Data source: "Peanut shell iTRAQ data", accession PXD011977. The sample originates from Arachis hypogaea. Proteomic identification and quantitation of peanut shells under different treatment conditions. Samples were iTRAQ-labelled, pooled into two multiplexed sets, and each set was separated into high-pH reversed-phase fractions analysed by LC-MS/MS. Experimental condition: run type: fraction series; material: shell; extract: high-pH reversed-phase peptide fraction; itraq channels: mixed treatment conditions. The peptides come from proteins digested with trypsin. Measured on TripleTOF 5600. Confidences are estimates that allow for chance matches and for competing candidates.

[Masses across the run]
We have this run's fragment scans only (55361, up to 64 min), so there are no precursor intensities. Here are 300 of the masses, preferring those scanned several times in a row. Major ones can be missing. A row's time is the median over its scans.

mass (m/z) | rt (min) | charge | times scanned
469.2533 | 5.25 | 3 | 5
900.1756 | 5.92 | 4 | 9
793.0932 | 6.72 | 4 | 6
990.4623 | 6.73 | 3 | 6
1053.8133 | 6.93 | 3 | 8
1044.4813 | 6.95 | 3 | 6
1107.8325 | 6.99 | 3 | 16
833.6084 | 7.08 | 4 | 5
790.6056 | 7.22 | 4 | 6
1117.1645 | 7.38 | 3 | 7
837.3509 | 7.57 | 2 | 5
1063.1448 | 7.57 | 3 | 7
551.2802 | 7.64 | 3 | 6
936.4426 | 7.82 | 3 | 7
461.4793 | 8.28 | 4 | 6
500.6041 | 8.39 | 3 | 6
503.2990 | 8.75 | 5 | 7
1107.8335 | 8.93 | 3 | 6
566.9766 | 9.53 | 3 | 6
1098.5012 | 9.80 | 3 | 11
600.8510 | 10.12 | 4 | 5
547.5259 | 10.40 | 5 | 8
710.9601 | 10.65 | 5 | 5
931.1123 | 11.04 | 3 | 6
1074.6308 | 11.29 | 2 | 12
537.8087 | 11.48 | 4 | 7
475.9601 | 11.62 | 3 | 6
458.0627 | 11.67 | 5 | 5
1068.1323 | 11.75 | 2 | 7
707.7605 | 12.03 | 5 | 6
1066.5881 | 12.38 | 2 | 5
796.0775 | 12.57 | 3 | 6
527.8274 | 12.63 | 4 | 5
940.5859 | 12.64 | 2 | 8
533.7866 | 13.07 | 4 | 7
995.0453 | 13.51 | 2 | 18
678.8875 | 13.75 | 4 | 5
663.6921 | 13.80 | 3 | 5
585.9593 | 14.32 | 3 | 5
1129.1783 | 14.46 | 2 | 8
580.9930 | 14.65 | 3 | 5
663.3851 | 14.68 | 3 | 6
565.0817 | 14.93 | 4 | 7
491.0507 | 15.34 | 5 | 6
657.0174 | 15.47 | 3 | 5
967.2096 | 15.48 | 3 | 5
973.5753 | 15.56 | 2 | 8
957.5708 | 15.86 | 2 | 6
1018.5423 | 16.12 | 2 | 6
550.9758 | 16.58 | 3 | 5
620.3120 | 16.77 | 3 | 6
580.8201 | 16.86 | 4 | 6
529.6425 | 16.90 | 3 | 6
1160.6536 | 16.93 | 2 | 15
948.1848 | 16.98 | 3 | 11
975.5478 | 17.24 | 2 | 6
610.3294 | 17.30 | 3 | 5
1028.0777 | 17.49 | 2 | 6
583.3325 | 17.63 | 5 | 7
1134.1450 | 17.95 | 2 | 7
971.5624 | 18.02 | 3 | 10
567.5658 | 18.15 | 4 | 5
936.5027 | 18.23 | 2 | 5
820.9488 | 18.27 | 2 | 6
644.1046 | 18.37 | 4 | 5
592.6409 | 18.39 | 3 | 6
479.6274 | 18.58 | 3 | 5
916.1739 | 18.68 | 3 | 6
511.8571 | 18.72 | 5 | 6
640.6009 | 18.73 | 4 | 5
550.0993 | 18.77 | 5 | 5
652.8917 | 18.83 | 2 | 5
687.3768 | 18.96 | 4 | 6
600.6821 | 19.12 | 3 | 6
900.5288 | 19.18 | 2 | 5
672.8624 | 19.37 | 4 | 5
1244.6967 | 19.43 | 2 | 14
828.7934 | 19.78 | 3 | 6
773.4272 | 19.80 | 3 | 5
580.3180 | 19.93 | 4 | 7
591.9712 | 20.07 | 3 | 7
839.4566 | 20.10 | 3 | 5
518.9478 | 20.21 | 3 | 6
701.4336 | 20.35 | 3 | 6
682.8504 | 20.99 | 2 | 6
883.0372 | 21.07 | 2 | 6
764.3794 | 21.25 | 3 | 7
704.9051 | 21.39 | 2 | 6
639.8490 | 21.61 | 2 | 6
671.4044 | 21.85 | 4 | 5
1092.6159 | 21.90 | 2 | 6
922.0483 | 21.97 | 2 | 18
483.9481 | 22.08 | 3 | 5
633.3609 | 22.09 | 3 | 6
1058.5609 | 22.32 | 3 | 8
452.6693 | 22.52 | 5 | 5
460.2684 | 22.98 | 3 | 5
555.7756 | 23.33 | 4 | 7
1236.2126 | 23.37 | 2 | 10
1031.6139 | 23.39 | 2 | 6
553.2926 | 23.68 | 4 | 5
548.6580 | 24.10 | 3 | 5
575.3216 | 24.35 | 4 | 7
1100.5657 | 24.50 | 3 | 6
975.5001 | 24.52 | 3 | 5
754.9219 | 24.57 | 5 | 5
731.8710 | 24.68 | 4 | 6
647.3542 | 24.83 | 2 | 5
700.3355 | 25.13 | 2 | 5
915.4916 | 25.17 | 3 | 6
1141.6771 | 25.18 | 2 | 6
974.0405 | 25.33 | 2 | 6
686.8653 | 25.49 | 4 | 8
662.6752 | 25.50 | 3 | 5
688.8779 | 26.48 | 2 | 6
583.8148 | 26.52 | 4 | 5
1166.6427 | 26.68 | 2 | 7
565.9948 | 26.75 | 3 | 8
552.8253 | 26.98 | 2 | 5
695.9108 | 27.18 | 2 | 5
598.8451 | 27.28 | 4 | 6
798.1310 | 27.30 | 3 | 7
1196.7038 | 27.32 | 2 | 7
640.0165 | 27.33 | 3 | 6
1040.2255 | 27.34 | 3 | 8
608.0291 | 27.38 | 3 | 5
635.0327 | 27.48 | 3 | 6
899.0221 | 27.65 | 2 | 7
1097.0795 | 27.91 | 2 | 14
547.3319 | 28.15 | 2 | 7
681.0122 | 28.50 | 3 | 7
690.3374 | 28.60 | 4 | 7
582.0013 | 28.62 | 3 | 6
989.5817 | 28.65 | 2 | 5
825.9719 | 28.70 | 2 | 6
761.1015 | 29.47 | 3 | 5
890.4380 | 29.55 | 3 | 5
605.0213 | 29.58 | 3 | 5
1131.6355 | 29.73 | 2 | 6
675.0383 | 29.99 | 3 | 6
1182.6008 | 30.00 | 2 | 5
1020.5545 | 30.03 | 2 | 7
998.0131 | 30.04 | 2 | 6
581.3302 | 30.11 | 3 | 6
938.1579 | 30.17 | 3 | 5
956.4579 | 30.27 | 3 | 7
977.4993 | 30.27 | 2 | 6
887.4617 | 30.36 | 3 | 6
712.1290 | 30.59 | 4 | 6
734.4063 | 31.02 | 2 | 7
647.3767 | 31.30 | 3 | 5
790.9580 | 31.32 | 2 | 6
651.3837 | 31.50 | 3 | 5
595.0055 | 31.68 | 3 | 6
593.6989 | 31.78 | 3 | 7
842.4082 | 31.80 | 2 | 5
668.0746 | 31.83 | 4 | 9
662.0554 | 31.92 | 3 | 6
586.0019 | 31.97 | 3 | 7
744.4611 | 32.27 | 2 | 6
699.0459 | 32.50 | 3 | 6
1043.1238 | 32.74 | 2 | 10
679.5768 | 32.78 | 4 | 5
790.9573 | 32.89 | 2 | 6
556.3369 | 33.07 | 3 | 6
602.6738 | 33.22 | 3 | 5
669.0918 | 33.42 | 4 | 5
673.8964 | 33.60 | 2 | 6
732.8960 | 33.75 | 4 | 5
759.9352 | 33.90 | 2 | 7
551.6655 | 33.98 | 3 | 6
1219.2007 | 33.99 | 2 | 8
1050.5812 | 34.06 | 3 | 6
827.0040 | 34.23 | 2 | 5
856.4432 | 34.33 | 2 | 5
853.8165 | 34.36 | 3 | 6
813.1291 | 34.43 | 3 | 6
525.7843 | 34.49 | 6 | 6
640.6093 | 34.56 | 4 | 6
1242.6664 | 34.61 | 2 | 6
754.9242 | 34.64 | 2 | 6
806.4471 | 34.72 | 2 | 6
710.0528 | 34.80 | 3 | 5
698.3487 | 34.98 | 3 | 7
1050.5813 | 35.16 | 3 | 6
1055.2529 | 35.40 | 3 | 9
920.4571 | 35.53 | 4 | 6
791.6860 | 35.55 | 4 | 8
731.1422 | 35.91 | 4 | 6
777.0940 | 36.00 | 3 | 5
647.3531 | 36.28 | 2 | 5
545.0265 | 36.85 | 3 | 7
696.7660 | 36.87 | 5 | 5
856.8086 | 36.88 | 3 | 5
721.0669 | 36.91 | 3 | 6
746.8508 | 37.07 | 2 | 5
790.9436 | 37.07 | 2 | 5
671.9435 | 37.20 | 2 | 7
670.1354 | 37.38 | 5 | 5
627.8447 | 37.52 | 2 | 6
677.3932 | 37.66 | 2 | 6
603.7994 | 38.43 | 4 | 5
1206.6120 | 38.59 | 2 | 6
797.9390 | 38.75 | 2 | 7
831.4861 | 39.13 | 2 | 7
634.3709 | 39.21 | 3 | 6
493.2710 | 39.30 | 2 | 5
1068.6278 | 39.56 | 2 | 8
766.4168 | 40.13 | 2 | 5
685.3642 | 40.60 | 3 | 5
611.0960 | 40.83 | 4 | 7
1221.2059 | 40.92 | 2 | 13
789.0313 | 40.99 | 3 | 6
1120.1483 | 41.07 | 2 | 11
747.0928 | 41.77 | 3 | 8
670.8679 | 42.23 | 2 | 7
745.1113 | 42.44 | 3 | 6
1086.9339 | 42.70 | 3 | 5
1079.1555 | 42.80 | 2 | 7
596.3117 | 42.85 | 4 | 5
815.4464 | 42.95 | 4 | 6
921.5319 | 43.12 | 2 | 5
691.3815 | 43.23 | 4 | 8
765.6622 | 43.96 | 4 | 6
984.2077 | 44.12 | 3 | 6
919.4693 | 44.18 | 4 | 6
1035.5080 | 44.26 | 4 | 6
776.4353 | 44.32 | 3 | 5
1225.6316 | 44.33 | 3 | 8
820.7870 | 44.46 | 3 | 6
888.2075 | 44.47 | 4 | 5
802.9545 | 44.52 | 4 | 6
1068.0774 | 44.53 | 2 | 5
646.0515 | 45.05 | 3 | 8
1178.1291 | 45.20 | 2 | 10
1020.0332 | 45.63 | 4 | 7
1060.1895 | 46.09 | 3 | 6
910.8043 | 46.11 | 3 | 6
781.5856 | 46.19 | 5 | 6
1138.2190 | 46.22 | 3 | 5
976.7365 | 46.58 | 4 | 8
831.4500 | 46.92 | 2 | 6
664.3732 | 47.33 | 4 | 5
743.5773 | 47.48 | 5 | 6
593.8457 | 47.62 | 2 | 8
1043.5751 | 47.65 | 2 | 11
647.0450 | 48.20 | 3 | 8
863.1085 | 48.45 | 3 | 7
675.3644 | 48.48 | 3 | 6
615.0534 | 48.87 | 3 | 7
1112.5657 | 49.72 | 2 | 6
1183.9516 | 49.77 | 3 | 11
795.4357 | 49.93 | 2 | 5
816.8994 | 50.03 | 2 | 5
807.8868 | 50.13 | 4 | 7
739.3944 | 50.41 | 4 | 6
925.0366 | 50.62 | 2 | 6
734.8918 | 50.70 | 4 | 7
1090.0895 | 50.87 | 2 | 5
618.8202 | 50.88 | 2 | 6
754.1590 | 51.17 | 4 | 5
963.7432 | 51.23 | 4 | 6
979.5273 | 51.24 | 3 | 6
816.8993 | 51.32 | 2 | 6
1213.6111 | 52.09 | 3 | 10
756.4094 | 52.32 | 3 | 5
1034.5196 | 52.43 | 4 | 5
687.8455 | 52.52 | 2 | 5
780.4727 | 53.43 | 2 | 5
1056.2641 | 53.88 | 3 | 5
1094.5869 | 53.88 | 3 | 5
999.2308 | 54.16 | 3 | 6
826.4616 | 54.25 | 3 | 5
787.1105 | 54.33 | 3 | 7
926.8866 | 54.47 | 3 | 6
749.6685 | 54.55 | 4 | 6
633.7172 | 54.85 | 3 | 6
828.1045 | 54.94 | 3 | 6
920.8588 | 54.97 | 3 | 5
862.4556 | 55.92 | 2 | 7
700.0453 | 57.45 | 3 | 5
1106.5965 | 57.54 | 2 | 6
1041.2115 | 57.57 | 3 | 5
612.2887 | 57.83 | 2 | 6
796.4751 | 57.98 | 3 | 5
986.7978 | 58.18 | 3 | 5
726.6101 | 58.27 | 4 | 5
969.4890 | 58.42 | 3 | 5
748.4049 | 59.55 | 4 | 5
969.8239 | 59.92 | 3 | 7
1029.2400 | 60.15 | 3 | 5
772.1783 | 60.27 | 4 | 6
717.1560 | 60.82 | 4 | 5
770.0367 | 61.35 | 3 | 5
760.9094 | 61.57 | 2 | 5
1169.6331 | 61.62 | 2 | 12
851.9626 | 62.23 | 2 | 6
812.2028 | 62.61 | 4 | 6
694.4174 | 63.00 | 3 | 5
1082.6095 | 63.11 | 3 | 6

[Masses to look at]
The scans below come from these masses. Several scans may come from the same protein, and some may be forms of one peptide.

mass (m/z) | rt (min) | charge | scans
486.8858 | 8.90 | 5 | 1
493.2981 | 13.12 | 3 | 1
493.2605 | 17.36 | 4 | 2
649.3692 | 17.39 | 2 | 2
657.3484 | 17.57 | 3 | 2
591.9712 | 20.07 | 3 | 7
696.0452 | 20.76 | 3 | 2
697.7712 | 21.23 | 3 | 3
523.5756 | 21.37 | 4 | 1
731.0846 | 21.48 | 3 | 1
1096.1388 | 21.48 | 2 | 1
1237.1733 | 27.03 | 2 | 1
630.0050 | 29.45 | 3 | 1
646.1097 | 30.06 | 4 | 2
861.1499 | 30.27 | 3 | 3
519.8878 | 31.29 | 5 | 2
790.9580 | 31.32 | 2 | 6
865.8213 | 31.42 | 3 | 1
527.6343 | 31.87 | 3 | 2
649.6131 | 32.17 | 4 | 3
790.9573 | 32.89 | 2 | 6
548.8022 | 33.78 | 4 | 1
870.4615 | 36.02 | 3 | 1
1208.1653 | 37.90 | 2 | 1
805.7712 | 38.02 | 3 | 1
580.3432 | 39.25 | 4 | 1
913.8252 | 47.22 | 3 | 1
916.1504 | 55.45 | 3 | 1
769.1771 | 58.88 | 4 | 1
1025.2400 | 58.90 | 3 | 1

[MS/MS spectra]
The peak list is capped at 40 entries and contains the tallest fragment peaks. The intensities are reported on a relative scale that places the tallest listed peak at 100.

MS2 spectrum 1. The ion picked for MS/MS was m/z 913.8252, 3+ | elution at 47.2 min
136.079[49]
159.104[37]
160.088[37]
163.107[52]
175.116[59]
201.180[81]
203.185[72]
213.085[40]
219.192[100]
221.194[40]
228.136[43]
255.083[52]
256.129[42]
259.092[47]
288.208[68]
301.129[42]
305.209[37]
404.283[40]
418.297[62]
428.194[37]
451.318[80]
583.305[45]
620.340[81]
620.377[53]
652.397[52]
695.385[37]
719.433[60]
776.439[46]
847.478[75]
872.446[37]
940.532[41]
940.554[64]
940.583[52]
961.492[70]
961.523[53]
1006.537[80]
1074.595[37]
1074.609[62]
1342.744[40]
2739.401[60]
Likeliest peptide: (+304.21)-SLDVGANLFIGNLDPDVDEK(+304.21) [0.90]
Explained peaks: 451.318: y1, 695.385: y3, 1006.537: y6, 719.433: b4, 776.439: b5, 847.478: b6, 961.523: b7, 1074.609: b8

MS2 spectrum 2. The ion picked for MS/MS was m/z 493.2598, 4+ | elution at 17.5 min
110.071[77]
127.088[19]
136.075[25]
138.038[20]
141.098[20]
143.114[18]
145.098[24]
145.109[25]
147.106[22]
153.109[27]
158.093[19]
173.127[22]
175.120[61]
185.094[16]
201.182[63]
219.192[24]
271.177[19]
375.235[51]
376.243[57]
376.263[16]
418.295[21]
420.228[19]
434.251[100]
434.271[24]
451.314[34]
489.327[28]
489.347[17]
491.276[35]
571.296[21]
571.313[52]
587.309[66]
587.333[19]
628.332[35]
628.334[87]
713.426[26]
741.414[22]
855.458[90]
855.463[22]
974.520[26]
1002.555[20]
Likeliest peptide: (+304.21)-EHGINFIGPNPDSIR [0.99]
Explained peaks: 175.120: y1, 375.235: y3, 587.309: y5, 434.251: b1, 571.313: b2, 628.334: b3, 741.414: b4, 855.463: b5, 158.093: y1-17, 271.177: y2-17, 713.426: a4, 110.071: immonium H

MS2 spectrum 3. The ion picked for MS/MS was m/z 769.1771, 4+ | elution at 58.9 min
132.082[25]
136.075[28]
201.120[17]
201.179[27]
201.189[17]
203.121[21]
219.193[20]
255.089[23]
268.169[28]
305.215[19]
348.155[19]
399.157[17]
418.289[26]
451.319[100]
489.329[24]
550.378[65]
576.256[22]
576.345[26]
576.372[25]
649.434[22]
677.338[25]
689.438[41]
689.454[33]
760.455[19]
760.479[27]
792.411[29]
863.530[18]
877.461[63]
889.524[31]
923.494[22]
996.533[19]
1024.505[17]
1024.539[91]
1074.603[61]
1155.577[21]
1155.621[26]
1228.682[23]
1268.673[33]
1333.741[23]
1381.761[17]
Likeliest peptide: (+304.21)-LSAIAENAPGLMFMPSYIDVVVK(+304.21) [0.90]
Explained peaks: 451.319: y1, 550.378: y2, 863.530: y5, 923.494: y13(2+), 418.289: b1, 576.372: b3, 689.454: b4, 760.479: b5, 889.524: b6, 1074.603: b8, 1228.682: b10, 348.155: internal PSY, 136.075: immonium Y

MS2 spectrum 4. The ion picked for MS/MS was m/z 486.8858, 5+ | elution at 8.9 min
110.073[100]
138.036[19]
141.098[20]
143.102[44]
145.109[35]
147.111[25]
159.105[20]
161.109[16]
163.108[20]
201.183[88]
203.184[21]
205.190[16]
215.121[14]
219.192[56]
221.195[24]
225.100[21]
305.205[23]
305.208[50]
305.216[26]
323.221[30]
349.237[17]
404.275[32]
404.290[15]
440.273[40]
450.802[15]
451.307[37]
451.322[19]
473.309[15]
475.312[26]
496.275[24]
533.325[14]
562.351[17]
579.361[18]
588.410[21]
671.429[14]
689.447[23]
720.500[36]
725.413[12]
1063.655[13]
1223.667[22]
Likeliest peptide: (+304.21)-VALTHGPENVK(+304.21)PQK(+304.21) [0.90]
Explained peaks: 451.322: y1, 404.275: b1, 475.312: b2, 588.410: b3, 689.447: b4, 1223.667: b9, 562.351: y2-17, 671.429: b4-18, 110.073: immonium H

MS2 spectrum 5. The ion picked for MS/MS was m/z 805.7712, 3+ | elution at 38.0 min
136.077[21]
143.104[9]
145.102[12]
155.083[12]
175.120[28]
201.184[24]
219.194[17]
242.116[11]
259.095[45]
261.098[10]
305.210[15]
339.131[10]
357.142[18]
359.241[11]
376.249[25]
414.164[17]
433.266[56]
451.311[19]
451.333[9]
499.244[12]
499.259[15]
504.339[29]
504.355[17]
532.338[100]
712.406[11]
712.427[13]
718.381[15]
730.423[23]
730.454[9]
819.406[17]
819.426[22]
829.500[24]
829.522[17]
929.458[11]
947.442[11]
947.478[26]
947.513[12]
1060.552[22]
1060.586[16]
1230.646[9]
Likeliest peptide: (+304.21)-AGVPTVPGSDGLLQTTEEAIR [0.99]
Explained peaks: 175.120: y1, 359.241: y3, 718.381: y6, 819.426: y7, 947.478: y8, 1060.552: y9, 1230.646: y11, 376.249: b1, 433.266: b2, 532.338: b3, 730.454: b5, 829.500: b6, 929.458: y8-18, 712.427: b5-18, 504.339: a3, 155.083: internal PG, 357.142: internal PGSD, 414.164: internal PGSDG, 305.210: whole tag

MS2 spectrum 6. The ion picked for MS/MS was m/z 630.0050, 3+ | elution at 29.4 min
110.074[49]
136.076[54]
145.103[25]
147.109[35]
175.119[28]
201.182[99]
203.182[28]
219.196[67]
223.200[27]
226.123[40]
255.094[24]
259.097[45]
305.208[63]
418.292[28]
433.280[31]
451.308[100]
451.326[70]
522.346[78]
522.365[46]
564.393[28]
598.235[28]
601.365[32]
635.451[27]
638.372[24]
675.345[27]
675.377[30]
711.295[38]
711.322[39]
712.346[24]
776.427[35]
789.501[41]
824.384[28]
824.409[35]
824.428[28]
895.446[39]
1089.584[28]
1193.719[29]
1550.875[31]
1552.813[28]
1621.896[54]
Likeliest peptide: VHDDMLLAASEALAK(+304.21) [0.99]
Explained peaks: 451.326: y1, 522.365: y2, 635.451: y3, 598.235: b5, 711.322: b6, 824.409: b7, 895.446: b8, 110.074: immonium H

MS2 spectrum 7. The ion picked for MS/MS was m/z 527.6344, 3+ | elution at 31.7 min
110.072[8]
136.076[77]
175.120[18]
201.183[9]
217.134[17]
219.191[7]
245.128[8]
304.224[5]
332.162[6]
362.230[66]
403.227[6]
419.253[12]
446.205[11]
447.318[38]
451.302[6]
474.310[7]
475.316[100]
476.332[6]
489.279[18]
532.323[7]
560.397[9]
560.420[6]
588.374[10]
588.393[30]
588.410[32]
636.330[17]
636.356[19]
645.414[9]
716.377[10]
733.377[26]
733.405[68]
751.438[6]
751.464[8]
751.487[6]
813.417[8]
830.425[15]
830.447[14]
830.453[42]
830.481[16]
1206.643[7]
Likeliest peptide: (+304.21)-GLIYPPFSNIR [0.99]
Explained peaks: 175.120: y1, 489.279: y4, 636.356: y5, 733.405: y6, 830.453: y7, 362.230: b1, 475.316: b2, 588.410: b3, 751.464: b4, 716.377: y6-17, 813.417: y7-17, 447.318: a2, 560.397: a3, 217.134: internal PF-28, 245.128: internal PF, 332.162: internal PFS, 446.205: internal PFSN, 136.076: immonium Y

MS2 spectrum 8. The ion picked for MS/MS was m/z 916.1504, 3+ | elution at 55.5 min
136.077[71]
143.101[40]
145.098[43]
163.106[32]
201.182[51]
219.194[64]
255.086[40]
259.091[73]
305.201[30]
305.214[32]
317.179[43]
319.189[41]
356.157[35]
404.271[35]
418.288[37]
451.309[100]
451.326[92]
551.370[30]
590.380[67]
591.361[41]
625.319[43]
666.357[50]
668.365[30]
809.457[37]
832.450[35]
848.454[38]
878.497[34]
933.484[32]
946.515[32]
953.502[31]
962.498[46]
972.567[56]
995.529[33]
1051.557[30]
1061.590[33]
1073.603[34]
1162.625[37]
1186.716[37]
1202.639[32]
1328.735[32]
Likeliest peptide: (+304.21)-ATEDQLVTPWSFSVASGYTLLR as its M+1 isotope [0.40] / another sequence or form [0.60]
Explained peaks: 809.457: y7, 962.498: b6, 1061.590: b7, 1162.625: b8, 136.077: immonium Y, 305.214: whole tag

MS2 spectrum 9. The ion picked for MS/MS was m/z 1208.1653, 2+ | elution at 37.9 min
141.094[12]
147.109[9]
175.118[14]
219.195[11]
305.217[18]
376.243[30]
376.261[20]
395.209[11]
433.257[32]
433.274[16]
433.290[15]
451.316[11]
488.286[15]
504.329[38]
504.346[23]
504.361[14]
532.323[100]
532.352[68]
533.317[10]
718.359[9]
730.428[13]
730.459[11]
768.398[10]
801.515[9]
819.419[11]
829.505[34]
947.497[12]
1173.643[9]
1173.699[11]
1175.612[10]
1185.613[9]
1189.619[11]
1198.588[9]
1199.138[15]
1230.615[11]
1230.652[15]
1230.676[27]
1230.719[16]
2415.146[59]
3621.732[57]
The same neutral mass as scan 5, at another charge and at about the same time. Recurring here: scan 5's b1, b2, b6, y1, y7 and y8.
Likeliest peptide: (+304.21)-AGVPTVPGSDGLLQTTEEAIR [0.99]
Explained peaks: 175.118: y1, 488.286: y4, 718.359: y6, 819.419: y7, 947.497: y8, 1173.643: y10, 1230.676: y11, 376.243: b1, 433.274: b2, 730.428: b5, 829.505: b6, 504.346: a3, 801.515: a6, 1199.138: p-18(2+)

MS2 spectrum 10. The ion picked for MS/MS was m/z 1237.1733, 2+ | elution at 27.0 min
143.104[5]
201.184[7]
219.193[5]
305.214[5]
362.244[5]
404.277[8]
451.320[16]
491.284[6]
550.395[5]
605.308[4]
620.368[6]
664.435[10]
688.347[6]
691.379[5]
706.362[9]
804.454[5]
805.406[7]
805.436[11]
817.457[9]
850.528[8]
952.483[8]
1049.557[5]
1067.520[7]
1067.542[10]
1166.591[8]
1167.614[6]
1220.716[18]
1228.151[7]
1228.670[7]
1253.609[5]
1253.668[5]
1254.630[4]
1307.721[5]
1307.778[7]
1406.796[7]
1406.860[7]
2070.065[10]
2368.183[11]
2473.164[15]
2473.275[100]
Likeliest peptide: (+304.21)-GENTVFDVSPSSVSVNVK(+304.21) [0.99]
Explained peaks: 451.320: y1, 550.395: y2, 664.435: y3, 850.528: y5, 1220.716: y9, 1307.721: y10, 1406.796: y11, 491.284: b2, 605.308: b3, 706.362: b4, 805.436: b5, 1067.520: b7, 1166.591: b8, 1253.609: b9, 688.347: b4-18, 1228.151: p-18(2+), 1228.670: p-17(2+)

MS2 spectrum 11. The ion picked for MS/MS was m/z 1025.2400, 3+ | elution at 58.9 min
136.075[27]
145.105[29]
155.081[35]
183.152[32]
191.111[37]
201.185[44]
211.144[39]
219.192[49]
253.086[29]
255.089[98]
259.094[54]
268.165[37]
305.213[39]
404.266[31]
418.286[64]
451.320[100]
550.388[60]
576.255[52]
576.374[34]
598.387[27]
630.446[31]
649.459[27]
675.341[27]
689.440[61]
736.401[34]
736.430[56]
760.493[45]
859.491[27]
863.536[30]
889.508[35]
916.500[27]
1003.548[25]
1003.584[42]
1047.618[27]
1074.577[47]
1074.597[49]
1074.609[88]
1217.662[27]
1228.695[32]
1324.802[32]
The same neutral mass as scan 3, at another charge and at about the same time. Recurring here: that scan's b3, b4, b5, b8, b10, y1, y2 and y5.
Likeliest peptide: (+304.21)-LSAIAENAPGLMFMPSYIDVVVK(+304.21) [0.90]
Explained peaks: 451.320: y1, 550.388: y2, 649.459: y3, 863.536: y5, 576.374: b3, 689.440: b4, 760.493: b5, 1003.584: b7, 1074.609: b8, 1228.695: b10, 268.165: internal PGL, 675.341: internal PSYIDV, 136.075: immonium Y, 305.213: whole tag

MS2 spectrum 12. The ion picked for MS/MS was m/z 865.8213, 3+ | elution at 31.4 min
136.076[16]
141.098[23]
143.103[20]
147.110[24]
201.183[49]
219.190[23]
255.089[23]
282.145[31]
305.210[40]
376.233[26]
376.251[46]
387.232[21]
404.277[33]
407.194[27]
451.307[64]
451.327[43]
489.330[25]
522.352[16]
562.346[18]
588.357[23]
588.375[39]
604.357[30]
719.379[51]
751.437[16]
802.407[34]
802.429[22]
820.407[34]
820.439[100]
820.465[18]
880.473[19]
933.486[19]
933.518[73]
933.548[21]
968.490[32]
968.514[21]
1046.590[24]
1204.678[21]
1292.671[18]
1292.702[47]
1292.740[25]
Likeliest peptide: (+304.21)-ALDDTIITGVPTTIEYHK(+304.21) [0.99]
Explained peaks: 451.327: y1, 588.375: y2, 751.437: y3, 880.473: y4, 1292.702: y8, 376.251: b1, 489.330: b2, 604.357: b3, 719.379: b4, 820.439: b5, 933.518: b6, 1046.590: b7, 1204.678: b9, 802.429: b5-18, 136.076: immonium Y, 305.210: whole tag

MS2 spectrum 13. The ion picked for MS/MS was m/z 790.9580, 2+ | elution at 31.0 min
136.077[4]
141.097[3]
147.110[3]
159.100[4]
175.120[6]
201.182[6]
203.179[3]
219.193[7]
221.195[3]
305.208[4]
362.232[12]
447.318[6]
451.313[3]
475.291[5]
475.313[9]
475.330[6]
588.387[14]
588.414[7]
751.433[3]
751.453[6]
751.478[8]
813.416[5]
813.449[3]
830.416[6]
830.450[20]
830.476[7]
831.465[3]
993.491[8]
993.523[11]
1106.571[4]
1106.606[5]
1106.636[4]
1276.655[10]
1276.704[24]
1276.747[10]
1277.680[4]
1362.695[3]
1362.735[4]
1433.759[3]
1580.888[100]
Same neutral mass as scan 7, in a different charge state. The peaks in common include that scan's b1, b2, b4, y1 and y7.
Likeliest peptide: (+304.21)-GLIYPPFSNIR [0.99]
Explained peaks: 175.120: y1, 830.450: y7, 993.523: y8, 1106.606: y9, 362.232: b1, 475.313: b2, 751.453: b4, 813.416: y7-17, 1276.704: b9-17, 447.318: a2, 136.077: immonium Y

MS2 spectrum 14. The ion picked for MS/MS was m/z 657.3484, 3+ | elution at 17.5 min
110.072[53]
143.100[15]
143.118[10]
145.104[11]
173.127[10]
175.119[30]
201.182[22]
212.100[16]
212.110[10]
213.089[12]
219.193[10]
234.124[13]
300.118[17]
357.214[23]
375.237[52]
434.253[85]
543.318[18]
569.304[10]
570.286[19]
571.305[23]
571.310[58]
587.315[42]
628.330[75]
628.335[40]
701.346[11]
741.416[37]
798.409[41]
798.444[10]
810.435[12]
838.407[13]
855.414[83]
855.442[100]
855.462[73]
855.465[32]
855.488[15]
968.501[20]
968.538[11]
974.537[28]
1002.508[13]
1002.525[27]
Same neutral mass as scan 2, in a different charge state and at about the same time. Shared peaks include that scan's b1, b2, b3, b4, b5, y1, y3 and y5.
Likeliest peptide: (+304.21)-EHGINFIGPNPDSIR [0.99]
Explained peaks: 175.119: y1, 375.237: y3, 587.315: y5, 701.346: y6, 798.409: y7, 855.442: y8, 968.501: y9, 434.253: b1, 571.310: b2, 628.335: b3, 741.416: b4, 855.462: b5, 1002.525: b6, 569.304: y5-18, 570.286: y5-17, 838.407: y8-17, 543.318: a2, 974.537: a6, 212.100: internal PN, 300.118: internal PDS, 110.072: immonium H

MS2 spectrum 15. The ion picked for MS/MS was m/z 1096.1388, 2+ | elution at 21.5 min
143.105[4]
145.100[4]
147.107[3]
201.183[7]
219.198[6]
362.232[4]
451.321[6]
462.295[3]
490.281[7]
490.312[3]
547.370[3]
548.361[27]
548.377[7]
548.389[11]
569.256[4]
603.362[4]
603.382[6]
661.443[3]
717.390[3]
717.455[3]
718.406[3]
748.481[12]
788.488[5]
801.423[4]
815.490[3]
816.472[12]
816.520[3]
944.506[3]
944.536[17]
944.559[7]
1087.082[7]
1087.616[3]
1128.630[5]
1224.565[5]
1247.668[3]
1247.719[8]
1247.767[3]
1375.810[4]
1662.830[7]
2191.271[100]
Likeliest peptide: (+304.21)-GQINVQPSSLDSLPK(+304.21) [0.99]
Explained peaks: 451.321: y1, 548.377: y2, 661.443: y3, 748.481: y4, 1247.719: y9, 362.232: b1, 603.382: b3, 944.536: b6, 1128.630: b8, 462.295: a2, 1087.616: p-17(2+)

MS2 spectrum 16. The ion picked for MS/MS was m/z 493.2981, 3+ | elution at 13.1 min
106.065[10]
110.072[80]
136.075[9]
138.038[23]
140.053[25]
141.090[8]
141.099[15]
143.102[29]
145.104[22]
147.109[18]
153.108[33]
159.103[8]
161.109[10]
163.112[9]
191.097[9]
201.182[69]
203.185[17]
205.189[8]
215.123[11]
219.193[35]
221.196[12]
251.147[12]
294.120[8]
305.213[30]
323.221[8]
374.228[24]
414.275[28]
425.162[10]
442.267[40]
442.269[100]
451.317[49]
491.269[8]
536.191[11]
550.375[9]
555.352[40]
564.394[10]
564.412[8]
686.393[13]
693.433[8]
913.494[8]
Likeliest peptide: (+304.21)-HLMVEIK(+304.21) [0.90]
Explained peaks: 451.317: y1, 564.394: y2, 693.433: y3, 442.269: b1, 555.352: b2, 686.393: b3, 414.275: a1, 110.072: immonium H, 305.213: whole tag

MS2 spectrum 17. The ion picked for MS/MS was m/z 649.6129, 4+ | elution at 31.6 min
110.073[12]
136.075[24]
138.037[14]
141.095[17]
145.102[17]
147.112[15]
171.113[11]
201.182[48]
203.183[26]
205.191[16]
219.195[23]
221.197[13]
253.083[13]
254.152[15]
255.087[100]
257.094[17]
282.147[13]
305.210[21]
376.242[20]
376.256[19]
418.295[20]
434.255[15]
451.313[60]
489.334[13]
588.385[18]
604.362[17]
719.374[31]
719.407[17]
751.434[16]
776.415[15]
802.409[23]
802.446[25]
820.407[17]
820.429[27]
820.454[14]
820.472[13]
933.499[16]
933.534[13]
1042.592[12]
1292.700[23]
The same neutral mass as scan 12, at another charge and at about the same time. Recurring here: scan 12's b2, b3, b4, b5, b6, y2, y3 and y8.
Likeliest peptide: (+304.21)-ALDDTIITGVPTTIEYHK(+304.21) [0.99]
Explained peaks: 451.313: y1, 588.385: y2, 751.434: y3, 1292.700: y8, 376.256: b1, 489.334: b2, 604.362: b3, 719.374: b4, 820.429: b5, 933.534: b6, 802.409: b5-18, 110.073: immonium H, 136.075: immonium Y, 305.210: whole tag

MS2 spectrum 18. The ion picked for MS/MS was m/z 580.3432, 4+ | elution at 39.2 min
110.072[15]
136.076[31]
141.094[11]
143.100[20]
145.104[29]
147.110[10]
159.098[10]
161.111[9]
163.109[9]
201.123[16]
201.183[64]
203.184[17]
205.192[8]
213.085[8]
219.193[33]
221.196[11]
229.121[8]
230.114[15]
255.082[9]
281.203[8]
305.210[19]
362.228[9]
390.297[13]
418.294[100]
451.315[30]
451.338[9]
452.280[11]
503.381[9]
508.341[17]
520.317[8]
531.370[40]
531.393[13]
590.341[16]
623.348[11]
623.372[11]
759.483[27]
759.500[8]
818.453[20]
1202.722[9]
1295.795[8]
Likeliest peptide: (+304.21)-LILDIEDFK(+304.21)N(+0.98)GK(+304.21) [0.98]
Explained peaks: 451.315: y1, 508.341: y2, 623.372: y3, 1202.722: y5, 418.294: b1, 531.370: b2, 759.500: b4, 390.297: a1, 503.381: a2, 305.210: whole tag

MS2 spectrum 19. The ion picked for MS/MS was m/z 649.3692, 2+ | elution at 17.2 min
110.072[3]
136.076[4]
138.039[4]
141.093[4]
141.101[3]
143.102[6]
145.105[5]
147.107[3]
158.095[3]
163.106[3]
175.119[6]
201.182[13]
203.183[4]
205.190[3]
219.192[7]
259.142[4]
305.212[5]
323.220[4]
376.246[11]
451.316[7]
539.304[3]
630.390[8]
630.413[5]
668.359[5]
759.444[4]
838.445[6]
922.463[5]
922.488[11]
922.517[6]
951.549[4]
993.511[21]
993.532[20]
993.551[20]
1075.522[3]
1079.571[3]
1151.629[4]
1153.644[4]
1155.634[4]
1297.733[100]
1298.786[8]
Likeliest peptide: (+304.21)-AYELGLATR [0.99]
Explained peaks: 175.119: y1, 630.390: y6, 759.444: y7, 922.488: y8, 376.246: b1, 539.304: b2, 668.359: b3, 838.445: b5, 951.549: b6, 158.095: y1-17, 259.142: y2-17, 1297.733: p, 136.076: immonium Y, 305.212: whole tag

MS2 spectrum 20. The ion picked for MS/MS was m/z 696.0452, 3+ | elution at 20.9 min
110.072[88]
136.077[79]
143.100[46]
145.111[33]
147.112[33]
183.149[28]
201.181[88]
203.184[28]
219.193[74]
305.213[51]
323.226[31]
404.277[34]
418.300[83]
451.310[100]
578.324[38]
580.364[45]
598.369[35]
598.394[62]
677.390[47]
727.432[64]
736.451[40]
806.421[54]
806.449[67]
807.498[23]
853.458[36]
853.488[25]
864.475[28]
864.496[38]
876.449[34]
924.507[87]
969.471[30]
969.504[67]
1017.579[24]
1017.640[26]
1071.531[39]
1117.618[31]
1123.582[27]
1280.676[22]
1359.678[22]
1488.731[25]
Likeliest peptide: (+304.21)-IC(+57.02)VEYPGVHEFK(+304.21) [0.99]
Explained peaks: 451.310: y1, 598.394: y2, 727.432: y3, 864.496: y4, 1117.618: y7, 1280.676: y8, 418.300: b1, 578.324: b2, 677.390: b3, 806.449: b4, 969.504: b5, 1123.582: b7, 1359.678: b9, 1488.731: b10, 110.072: immonium H, 136.077: immonium Y, 305.213: whole tag

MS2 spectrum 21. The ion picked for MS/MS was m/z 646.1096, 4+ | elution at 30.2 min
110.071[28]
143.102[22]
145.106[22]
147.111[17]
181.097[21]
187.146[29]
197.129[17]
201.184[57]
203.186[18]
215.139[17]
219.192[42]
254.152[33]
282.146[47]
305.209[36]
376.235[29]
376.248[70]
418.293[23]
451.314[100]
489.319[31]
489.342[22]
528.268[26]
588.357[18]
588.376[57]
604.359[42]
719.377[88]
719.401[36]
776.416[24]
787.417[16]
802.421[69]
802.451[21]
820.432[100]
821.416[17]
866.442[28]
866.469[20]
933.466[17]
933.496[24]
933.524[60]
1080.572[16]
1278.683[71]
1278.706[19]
Likeliest peptide: (+304.21)-ALDDTIITGVPTTIDYHK(+304.21) [0.99]
Explained peaks: 451.314: y1, 588.376: y2, 866.469: y4, 1278.706: y8, 376.248: b1, 489.342: b2, 604.359: b3, 719.377: b4, 820.432: b5, 933.524: b6, 802.421: b5-18, 187.146: internal TI-28, 197.129: internal VP, 215.139: internal TI, 254.152: internal GVP, 528.268: internal PTTID, 110.071: immonium H, 305.209: whole tag

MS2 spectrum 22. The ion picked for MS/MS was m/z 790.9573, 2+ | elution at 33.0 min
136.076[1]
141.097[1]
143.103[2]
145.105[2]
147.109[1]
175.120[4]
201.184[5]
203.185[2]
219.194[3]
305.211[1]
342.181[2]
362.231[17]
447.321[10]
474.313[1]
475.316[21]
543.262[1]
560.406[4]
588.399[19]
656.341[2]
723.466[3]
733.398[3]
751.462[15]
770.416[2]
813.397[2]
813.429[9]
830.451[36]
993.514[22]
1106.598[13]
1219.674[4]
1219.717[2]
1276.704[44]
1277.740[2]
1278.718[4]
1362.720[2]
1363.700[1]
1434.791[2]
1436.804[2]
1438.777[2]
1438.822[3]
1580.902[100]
The same precursor as scan 13, but 2 min later. Recurring here: scan 13's b1, b2, b4, y1, y7, y8 and y9.
Likeliest peptide: (+304.21)-GLIYPPFSNIR [0.99]
Explained peaks: 175.120: y1, 733.398: y6, 830.451: y7, 993.514: y8, 1106.598: y9, 1219.674: y10, 362.231: b1, 475.316: b2, 588.399: b3, 751.462: b4, 813.429: y7-17, 447.321: a2, 560.406: a3, 723.466: a4, 1580.902: p, 342.181: internal PPF, 656.341: internal PPFSNI, 136.076: immonium Y, 305.211: whole tag

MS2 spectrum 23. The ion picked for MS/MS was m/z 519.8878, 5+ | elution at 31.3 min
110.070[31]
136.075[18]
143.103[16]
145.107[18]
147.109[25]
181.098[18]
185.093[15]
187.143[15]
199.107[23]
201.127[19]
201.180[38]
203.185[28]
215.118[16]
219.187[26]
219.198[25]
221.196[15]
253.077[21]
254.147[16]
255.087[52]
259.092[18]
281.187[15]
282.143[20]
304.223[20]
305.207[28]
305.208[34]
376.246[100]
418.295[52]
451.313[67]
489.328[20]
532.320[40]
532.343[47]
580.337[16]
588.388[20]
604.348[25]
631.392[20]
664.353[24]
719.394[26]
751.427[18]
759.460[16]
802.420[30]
Same neutral mass as scan 17, in a different charge state and at about the same time. Recurring here: scan 17's b1, b2, b3, y1 and y3.
Likeliest peptide: (+304.21)-ALDDTIITGVPTTIEYHK(+304.21) [0.90]
Explained peaks: 451.313: y1, 751.427: y3, 376.246: b1, 489.328: b2, 604.348: b3, 719.394: b4, 802.420: b5-18, 254.147: internal GVP, 110.070: immonium H, 136.075: immonium Y, 305.208: whole tag

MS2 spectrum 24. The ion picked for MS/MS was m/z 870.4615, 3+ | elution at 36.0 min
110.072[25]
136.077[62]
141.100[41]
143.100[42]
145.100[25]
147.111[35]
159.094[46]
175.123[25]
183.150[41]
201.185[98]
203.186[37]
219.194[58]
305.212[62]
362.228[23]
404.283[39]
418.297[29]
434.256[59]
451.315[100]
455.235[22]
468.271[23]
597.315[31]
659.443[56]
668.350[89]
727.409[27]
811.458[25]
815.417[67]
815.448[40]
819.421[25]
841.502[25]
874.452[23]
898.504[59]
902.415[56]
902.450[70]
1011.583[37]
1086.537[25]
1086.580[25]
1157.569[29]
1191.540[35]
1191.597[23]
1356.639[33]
Likeliest peptide: (+304.21)-EYAFSPSAQAIELGGGEFK(+304.21) [0.99]
Explained peaks: 451.315: y1, 1011.583: y7, 434.256: b1, 597.315: b2, 668.350: b3, 815.417: b4, 902.450: b5, 1086.537: b7, 1157.569: b8, 874.452: a5, 136.077: immonium Y, 305.212: whole tag

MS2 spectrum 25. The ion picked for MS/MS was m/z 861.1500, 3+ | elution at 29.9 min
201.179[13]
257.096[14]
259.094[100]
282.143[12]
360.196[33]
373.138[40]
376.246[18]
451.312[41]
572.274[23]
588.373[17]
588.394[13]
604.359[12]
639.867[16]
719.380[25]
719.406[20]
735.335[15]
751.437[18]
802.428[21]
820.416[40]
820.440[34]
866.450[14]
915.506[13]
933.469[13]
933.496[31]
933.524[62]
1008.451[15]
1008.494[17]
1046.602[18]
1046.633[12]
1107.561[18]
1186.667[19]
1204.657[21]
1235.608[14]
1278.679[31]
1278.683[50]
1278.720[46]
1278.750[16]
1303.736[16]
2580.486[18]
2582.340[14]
Same neutral mass as scan 21, at another charge and at about the same time. The peaks in common include that scan's b3, b4, b5, b6, y1, y2, y4 and y8.
Likeliest peptide: (+304.21)-ALDDTIITGVPTTIDYHK(+304.21) [0.99]
Explained peaks: 451.312: y1, 588.373: y2, 751.437: y3, 866.450: y4, 1278.683: y8, 376.246: b1, 604.359: b3, 719.380: b4, 820.440: b5, 933.524: b6, 1046.602: b7, 1204.657: b9, 1303.736: b10, 802.428: b5-18, 915.506: b6-18, 1186.667: b9-18

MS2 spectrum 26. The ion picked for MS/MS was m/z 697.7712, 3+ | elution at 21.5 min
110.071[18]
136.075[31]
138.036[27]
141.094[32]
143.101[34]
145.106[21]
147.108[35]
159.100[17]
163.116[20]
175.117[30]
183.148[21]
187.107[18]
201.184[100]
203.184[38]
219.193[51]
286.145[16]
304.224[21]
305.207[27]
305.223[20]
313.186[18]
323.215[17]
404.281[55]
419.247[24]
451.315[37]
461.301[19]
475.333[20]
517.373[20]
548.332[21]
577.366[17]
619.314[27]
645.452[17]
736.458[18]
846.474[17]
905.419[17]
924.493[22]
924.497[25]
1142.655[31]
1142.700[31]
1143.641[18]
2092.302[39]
Likeliest peptide: (+304.21)-VIK(+304.21)PTVLIGSSGVGR [0.90]
Explained peaks: 175.117: y1, 619.314: y7, 1142.655: y12, 404.281: b1, 517.373: b2, 475.333: b3(2+)

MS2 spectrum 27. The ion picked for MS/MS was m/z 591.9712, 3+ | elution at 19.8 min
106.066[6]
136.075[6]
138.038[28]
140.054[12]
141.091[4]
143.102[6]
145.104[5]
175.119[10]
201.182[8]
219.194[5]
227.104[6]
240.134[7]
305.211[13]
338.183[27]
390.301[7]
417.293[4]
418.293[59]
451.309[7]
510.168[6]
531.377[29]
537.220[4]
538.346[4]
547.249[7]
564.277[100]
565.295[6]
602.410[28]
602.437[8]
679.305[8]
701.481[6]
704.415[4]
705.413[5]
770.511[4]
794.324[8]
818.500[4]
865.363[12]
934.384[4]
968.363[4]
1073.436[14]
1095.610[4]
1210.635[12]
Likeliest peptide: unidentified

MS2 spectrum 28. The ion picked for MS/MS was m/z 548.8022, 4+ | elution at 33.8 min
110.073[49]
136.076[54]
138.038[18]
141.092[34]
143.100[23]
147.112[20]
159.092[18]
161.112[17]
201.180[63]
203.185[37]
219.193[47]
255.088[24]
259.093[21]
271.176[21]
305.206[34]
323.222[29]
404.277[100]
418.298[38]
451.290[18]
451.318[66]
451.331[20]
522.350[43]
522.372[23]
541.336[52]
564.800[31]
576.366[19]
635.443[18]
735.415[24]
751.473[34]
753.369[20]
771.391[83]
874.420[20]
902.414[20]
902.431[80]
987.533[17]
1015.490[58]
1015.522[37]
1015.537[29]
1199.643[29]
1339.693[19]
Against scan 6, this peptide measures about 304.19 Da heavier. Recurring here: scan 6's y1 and y3. Moved by the same mass: scan 6's b5 to 902.431, b6 to 1015.522, b8 to 1199.643.
Likeliest peptide: (+304.21)-VHDDMLLAASEALAK(+304.21) [0.99]
Explained peaks: 451.318: y1, 522.350: y2, 635.443: y3, 404.277: b1, 541.336: b2, 271.176: b2(2+), 771.391: b4, 902.431: b5, 1015.522: b6, 564.800: b7(2+), 1199.643: b8, 753.369: b4-18, 1339.693: b10-18, 110.073: immonium H

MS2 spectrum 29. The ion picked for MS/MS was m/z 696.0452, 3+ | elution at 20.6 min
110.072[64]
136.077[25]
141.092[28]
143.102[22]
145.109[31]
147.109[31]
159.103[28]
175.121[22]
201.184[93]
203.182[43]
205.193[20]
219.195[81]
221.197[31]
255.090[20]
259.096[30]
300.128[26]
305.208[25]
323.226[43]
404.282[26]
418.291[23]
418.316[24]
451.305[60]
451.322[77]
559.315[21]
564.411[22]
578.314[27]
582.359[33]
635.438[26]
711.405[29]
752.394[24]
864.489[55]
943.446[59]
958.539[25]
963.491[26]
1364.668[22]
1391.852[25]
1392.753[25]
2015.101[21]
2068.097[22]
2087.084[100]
The same precursor as scan 20 and at about the same time. The peaks in common include that scan's b1, y1 and y4.
Likeliest peptide: (+304.21)-IC(+57.02)VEYPGVHEFK(+304.21) [0.90]
Explained peaks: 451.322: y1, 864.489: y4, 559.315: y7(2+), 418.291: b1, 110.072: immonium H, 136.077: immonium Y

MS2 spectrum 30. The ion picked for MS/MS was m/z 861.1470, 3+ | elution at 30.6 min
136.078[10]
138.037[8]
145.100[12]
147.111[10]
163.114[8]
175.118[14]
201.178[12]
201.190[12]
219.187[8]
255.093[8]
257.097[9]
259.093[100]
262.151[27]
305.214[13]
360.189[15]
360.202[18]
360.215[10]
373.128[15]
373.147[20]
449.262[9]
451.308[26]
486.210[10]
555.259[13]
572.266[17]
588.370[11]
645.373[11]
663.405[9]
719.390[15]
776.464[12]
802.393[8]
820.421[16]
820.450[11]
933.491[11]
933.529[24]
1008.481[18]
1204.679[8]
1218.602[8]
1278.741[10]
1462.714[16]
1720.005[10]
Same precursor as scan 25. The peaks in common include that scan's b4, b6, b9 and y2.
Likeliest peptide: (+304.21)-ALDDTIITGVPTTIDYHK(+304.21) [0.90]
Explained peaks: 588.370: y2, 719.390: b4, 820.421: b5, 933.529: b6, 1204.679: b9, 136.078: immonium Y, 305.214: whole tag

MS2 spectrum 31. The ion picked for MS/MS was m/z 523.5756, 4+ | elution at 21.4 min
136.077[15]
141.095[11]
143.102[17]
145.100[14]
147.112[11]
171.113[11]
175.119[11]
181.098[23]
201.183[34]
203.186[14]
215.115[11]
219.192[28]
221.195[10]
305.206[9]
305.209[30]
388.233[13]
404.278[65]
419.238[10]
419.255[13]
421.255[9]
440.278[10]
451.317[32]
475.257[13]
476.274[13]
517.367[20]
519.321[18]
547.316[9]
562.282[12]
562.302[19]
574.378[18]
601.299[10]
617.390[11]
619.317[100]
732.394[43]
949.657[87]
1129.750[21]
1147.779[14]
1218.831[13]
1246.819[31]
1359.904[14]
The same neutral mass as scan 26, at another charge and at about the same time. Recurring here: scan 26's b1, b2, y1 and y7.
Likeliest peptide: (+304.21)-VIK(+304.21)PTVLIGSSGVGR [0.99]
Explained peaks: 175.119: y1, 388.233: y4, 475.257: y5, 562.302: y6, 619.317: y7, 732.394: y8, 404.278: b1, 517.367: b2, 949.657: b3, 1147.779: b5, 574.378: b5(2+), 1246.819: b6, 1359.904: b7, 215.115: y2-17, 601.299: y7-18, 1129.750: b5-18, 1218.831: a6, 519.321: p-17(4+), 171.113: internal IG, 305.209: whole tag

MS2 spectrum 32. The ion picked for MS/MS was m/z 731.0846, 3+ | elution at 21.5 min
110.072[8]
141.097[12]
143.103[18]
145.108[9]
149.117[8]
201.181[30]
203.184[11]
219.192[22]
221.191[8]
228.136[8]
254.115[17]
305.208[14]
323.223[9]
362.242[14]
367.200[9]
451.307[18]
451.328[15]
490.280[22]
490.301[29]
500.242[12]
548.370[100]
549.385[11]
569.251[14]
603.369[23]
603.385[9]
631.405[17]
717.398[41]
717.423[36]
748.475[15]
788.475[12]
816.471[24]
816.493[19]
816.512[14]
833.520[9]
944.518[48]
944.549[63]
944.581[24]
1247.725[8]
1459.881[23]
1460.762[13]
The same neutral mass as scan 15, in a different charge state and at about the same time. Shared peaks include scan 15's b3, b6, y2, y4 and y9.
Likeliest peptide: (+304.21)-GQINVQPSSLDSLPK(+304.21) [0.99]
Explained peaks: 548.370: y2, 748.475: y4, 1247.725: y9, 490.301: b2, 603.369: b3, 717.423: b4, 816.493: b5, 944.549: b6

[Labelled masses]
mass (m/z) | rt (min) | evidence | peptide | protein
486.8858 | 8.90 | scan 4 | (+304.21)-VALTHGPENVK(+304.21)PQK(+304.21) | Carbohydrate-binding-like fold protein (A0A444YIW5)
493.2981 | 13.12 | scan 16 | (+304.21)-HLMVEIK(+304.21) | Carbohydrate-binding-like fold protein (A0A444YIW5)
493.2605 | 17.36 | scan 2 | (+304.21)-EHGINFIGPNPDSIR | biotin carboxylase (A0A445D367)
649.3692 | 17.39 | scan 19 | (+304.21)-AYELGLATR | Malic enzyme (A0A445D2W2)
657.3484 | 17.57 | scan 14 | (+304.21)-EHGINFIGPNPDSIR | biotin carboxylase (A0A445D367)
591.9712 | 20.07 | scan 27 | unknown | -
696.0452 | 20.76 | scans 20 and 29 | (+304.21)-IC(+57.02)VEYPGVHEFK(+304.21) | Carbohydrate-binding-like fold protein (A0A444YIW5)
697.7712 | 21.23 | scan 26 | (+304.21)-VIK(+304.21)PTVLIGSSGVGR | a variant or close relative of Malic enzyme (A0A445D2W2)
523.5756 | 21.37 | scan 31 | (+304.21)-VIK(+304.21)PTVLIGSSGVGR | a variant or close relative of Malic enzyme (A0A445D2W2)
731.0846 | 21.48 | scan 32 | (+304.21)-GQINVQPSSLDSLPK(+304.21) | Carbohydrate-binding-like fold protein (A0A444YIW5)
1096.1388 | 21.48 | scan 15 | (+304.21)-GQINVQPSSLDSLPK(+304.21) | Carbohydrate-binding-like fold protein (A0A444YIW5)
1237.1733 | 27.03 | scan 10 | (+304.21)-GENTVFDVSPSSVSVNVK(+304.21) | Carbohydrate-binding-like fold protein (A0A444YIW5)
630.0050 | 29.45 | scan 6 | VHDDMLLAASEALAK(+304.21) | Malic enzyme (A0A445D2W2)
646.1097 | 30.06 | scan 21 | (+304.21)-ALDDTIITGVPTTIDYHK(+304.21) | biotin carboxylase (A0A445D367)
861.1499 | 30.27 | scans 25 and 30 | (+304.21)-ALDDTIITGVPTTIDYHK(+304.21) | biotin carboxylase (A0A445D367)
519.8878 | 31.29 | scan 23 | (+304.21)-ALDDTIITGVPTTIEYHK(+304.21) | a variant or close relative of biotin carboxylase (A0A445D367)
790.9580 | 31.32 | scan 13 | (+304.21)-GLIYPPFSNIR | Malic enzyme (A0A445D2W2)
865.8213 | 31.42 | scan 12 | (+304.21)-ALDDTIITGVPTTIEYHK(+304.21) | a variant or close relative of biotin carboxylase (A0A445D367)
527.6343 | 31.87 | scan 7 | (+304.21)-GLIYPPFSNIR | Malic enzyme (A0A445D2W2)
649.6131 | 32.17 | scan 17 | (+304.21)-ALDDTIITGVPTTIEYHK(+304.21) | a variant or close relative of biotin carboxylase (A0A445D367)
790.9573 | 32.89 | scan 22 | (+304.21)-GLIYPPFSNIR | Malic enzyme (A0A445D2W2)
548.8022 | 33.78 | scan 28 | (+304.21)-VHDDMLLAASEALAK(+304.21) | Malic enzyme (A0A445D2W2)
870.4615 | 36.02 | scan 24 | (+304.21)-EYAFSPSAQAIELGGGEFK(+304.21) | Carbohydrate-binding-like fold protein (A0A444YIW5)
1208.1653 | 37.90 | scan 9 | (+304.21)-AGVPTVPGSDGLLQTTEEAIR | biotin carboxylase (A0A445D367)
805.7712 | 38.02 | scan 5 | (+304.21)-AGVPTVPGSDGLLQTTEEAIR | biotin carboxylase (A0A445D367)
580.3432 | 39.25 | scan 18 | (+304.21)-LILDIEDFK(+304.21)N(+0.98)GK(+304.21) | biotin carboxylase (A0A445D367)
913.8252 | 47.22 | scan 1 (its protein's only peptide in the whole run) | (+304.21)-SLDVGANLFIGNLDPDVDEK(+304.21) | RRM domain-containing protein (A0A445BLD0) (rests on one peptide)
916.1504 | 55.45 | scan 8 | (+304.21)-ATEDQLVTPWSFSVASGYTLLR as its M+1 isotope (only a guess) | Malic enzyme (A0A445D2W2), if the peptide is right
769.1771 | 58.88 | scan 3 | (+304.21)-LSAIAENAPGLMFMPSYIDVVVK(+304.21) | Carbohydrate-binding-like fold protein (A0A444YIW5)
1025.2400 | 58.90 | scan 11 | (+304.21)-LSAIAENAPGLMFMPSYIDVVVK(+304.21) | Carbohydrate-binding-like fold protein (A0A444YIW5)

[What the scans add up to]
- Scans 2, 5, 9, 12, 14, 17, 18, 21, 23, 25 and 30: 5 peptides of biotin carboxylase (Ahy_A05g023388, A0A445D367) or of its close relatives.
- Scans 3, 4, 10, 11, 15, 16, 20, 24, 29 and 32: 7 peptides of Carbohydrate-binding-like fold protein (Ahy_B06g080698, A0A444YIW5). These scans cover residues 295-312, 423-436, 456-478, 621-632, 666-680, 910-928 and 1053-1059 of its 1193 residues.
- Scans 6, 7, 13, 19, 22, 26, 28 and 31: 4 peptides of Malic enzyme (Ahy_A05g023259, A0A445D2W2) or of its close relatives. Scan 8 may belong here too.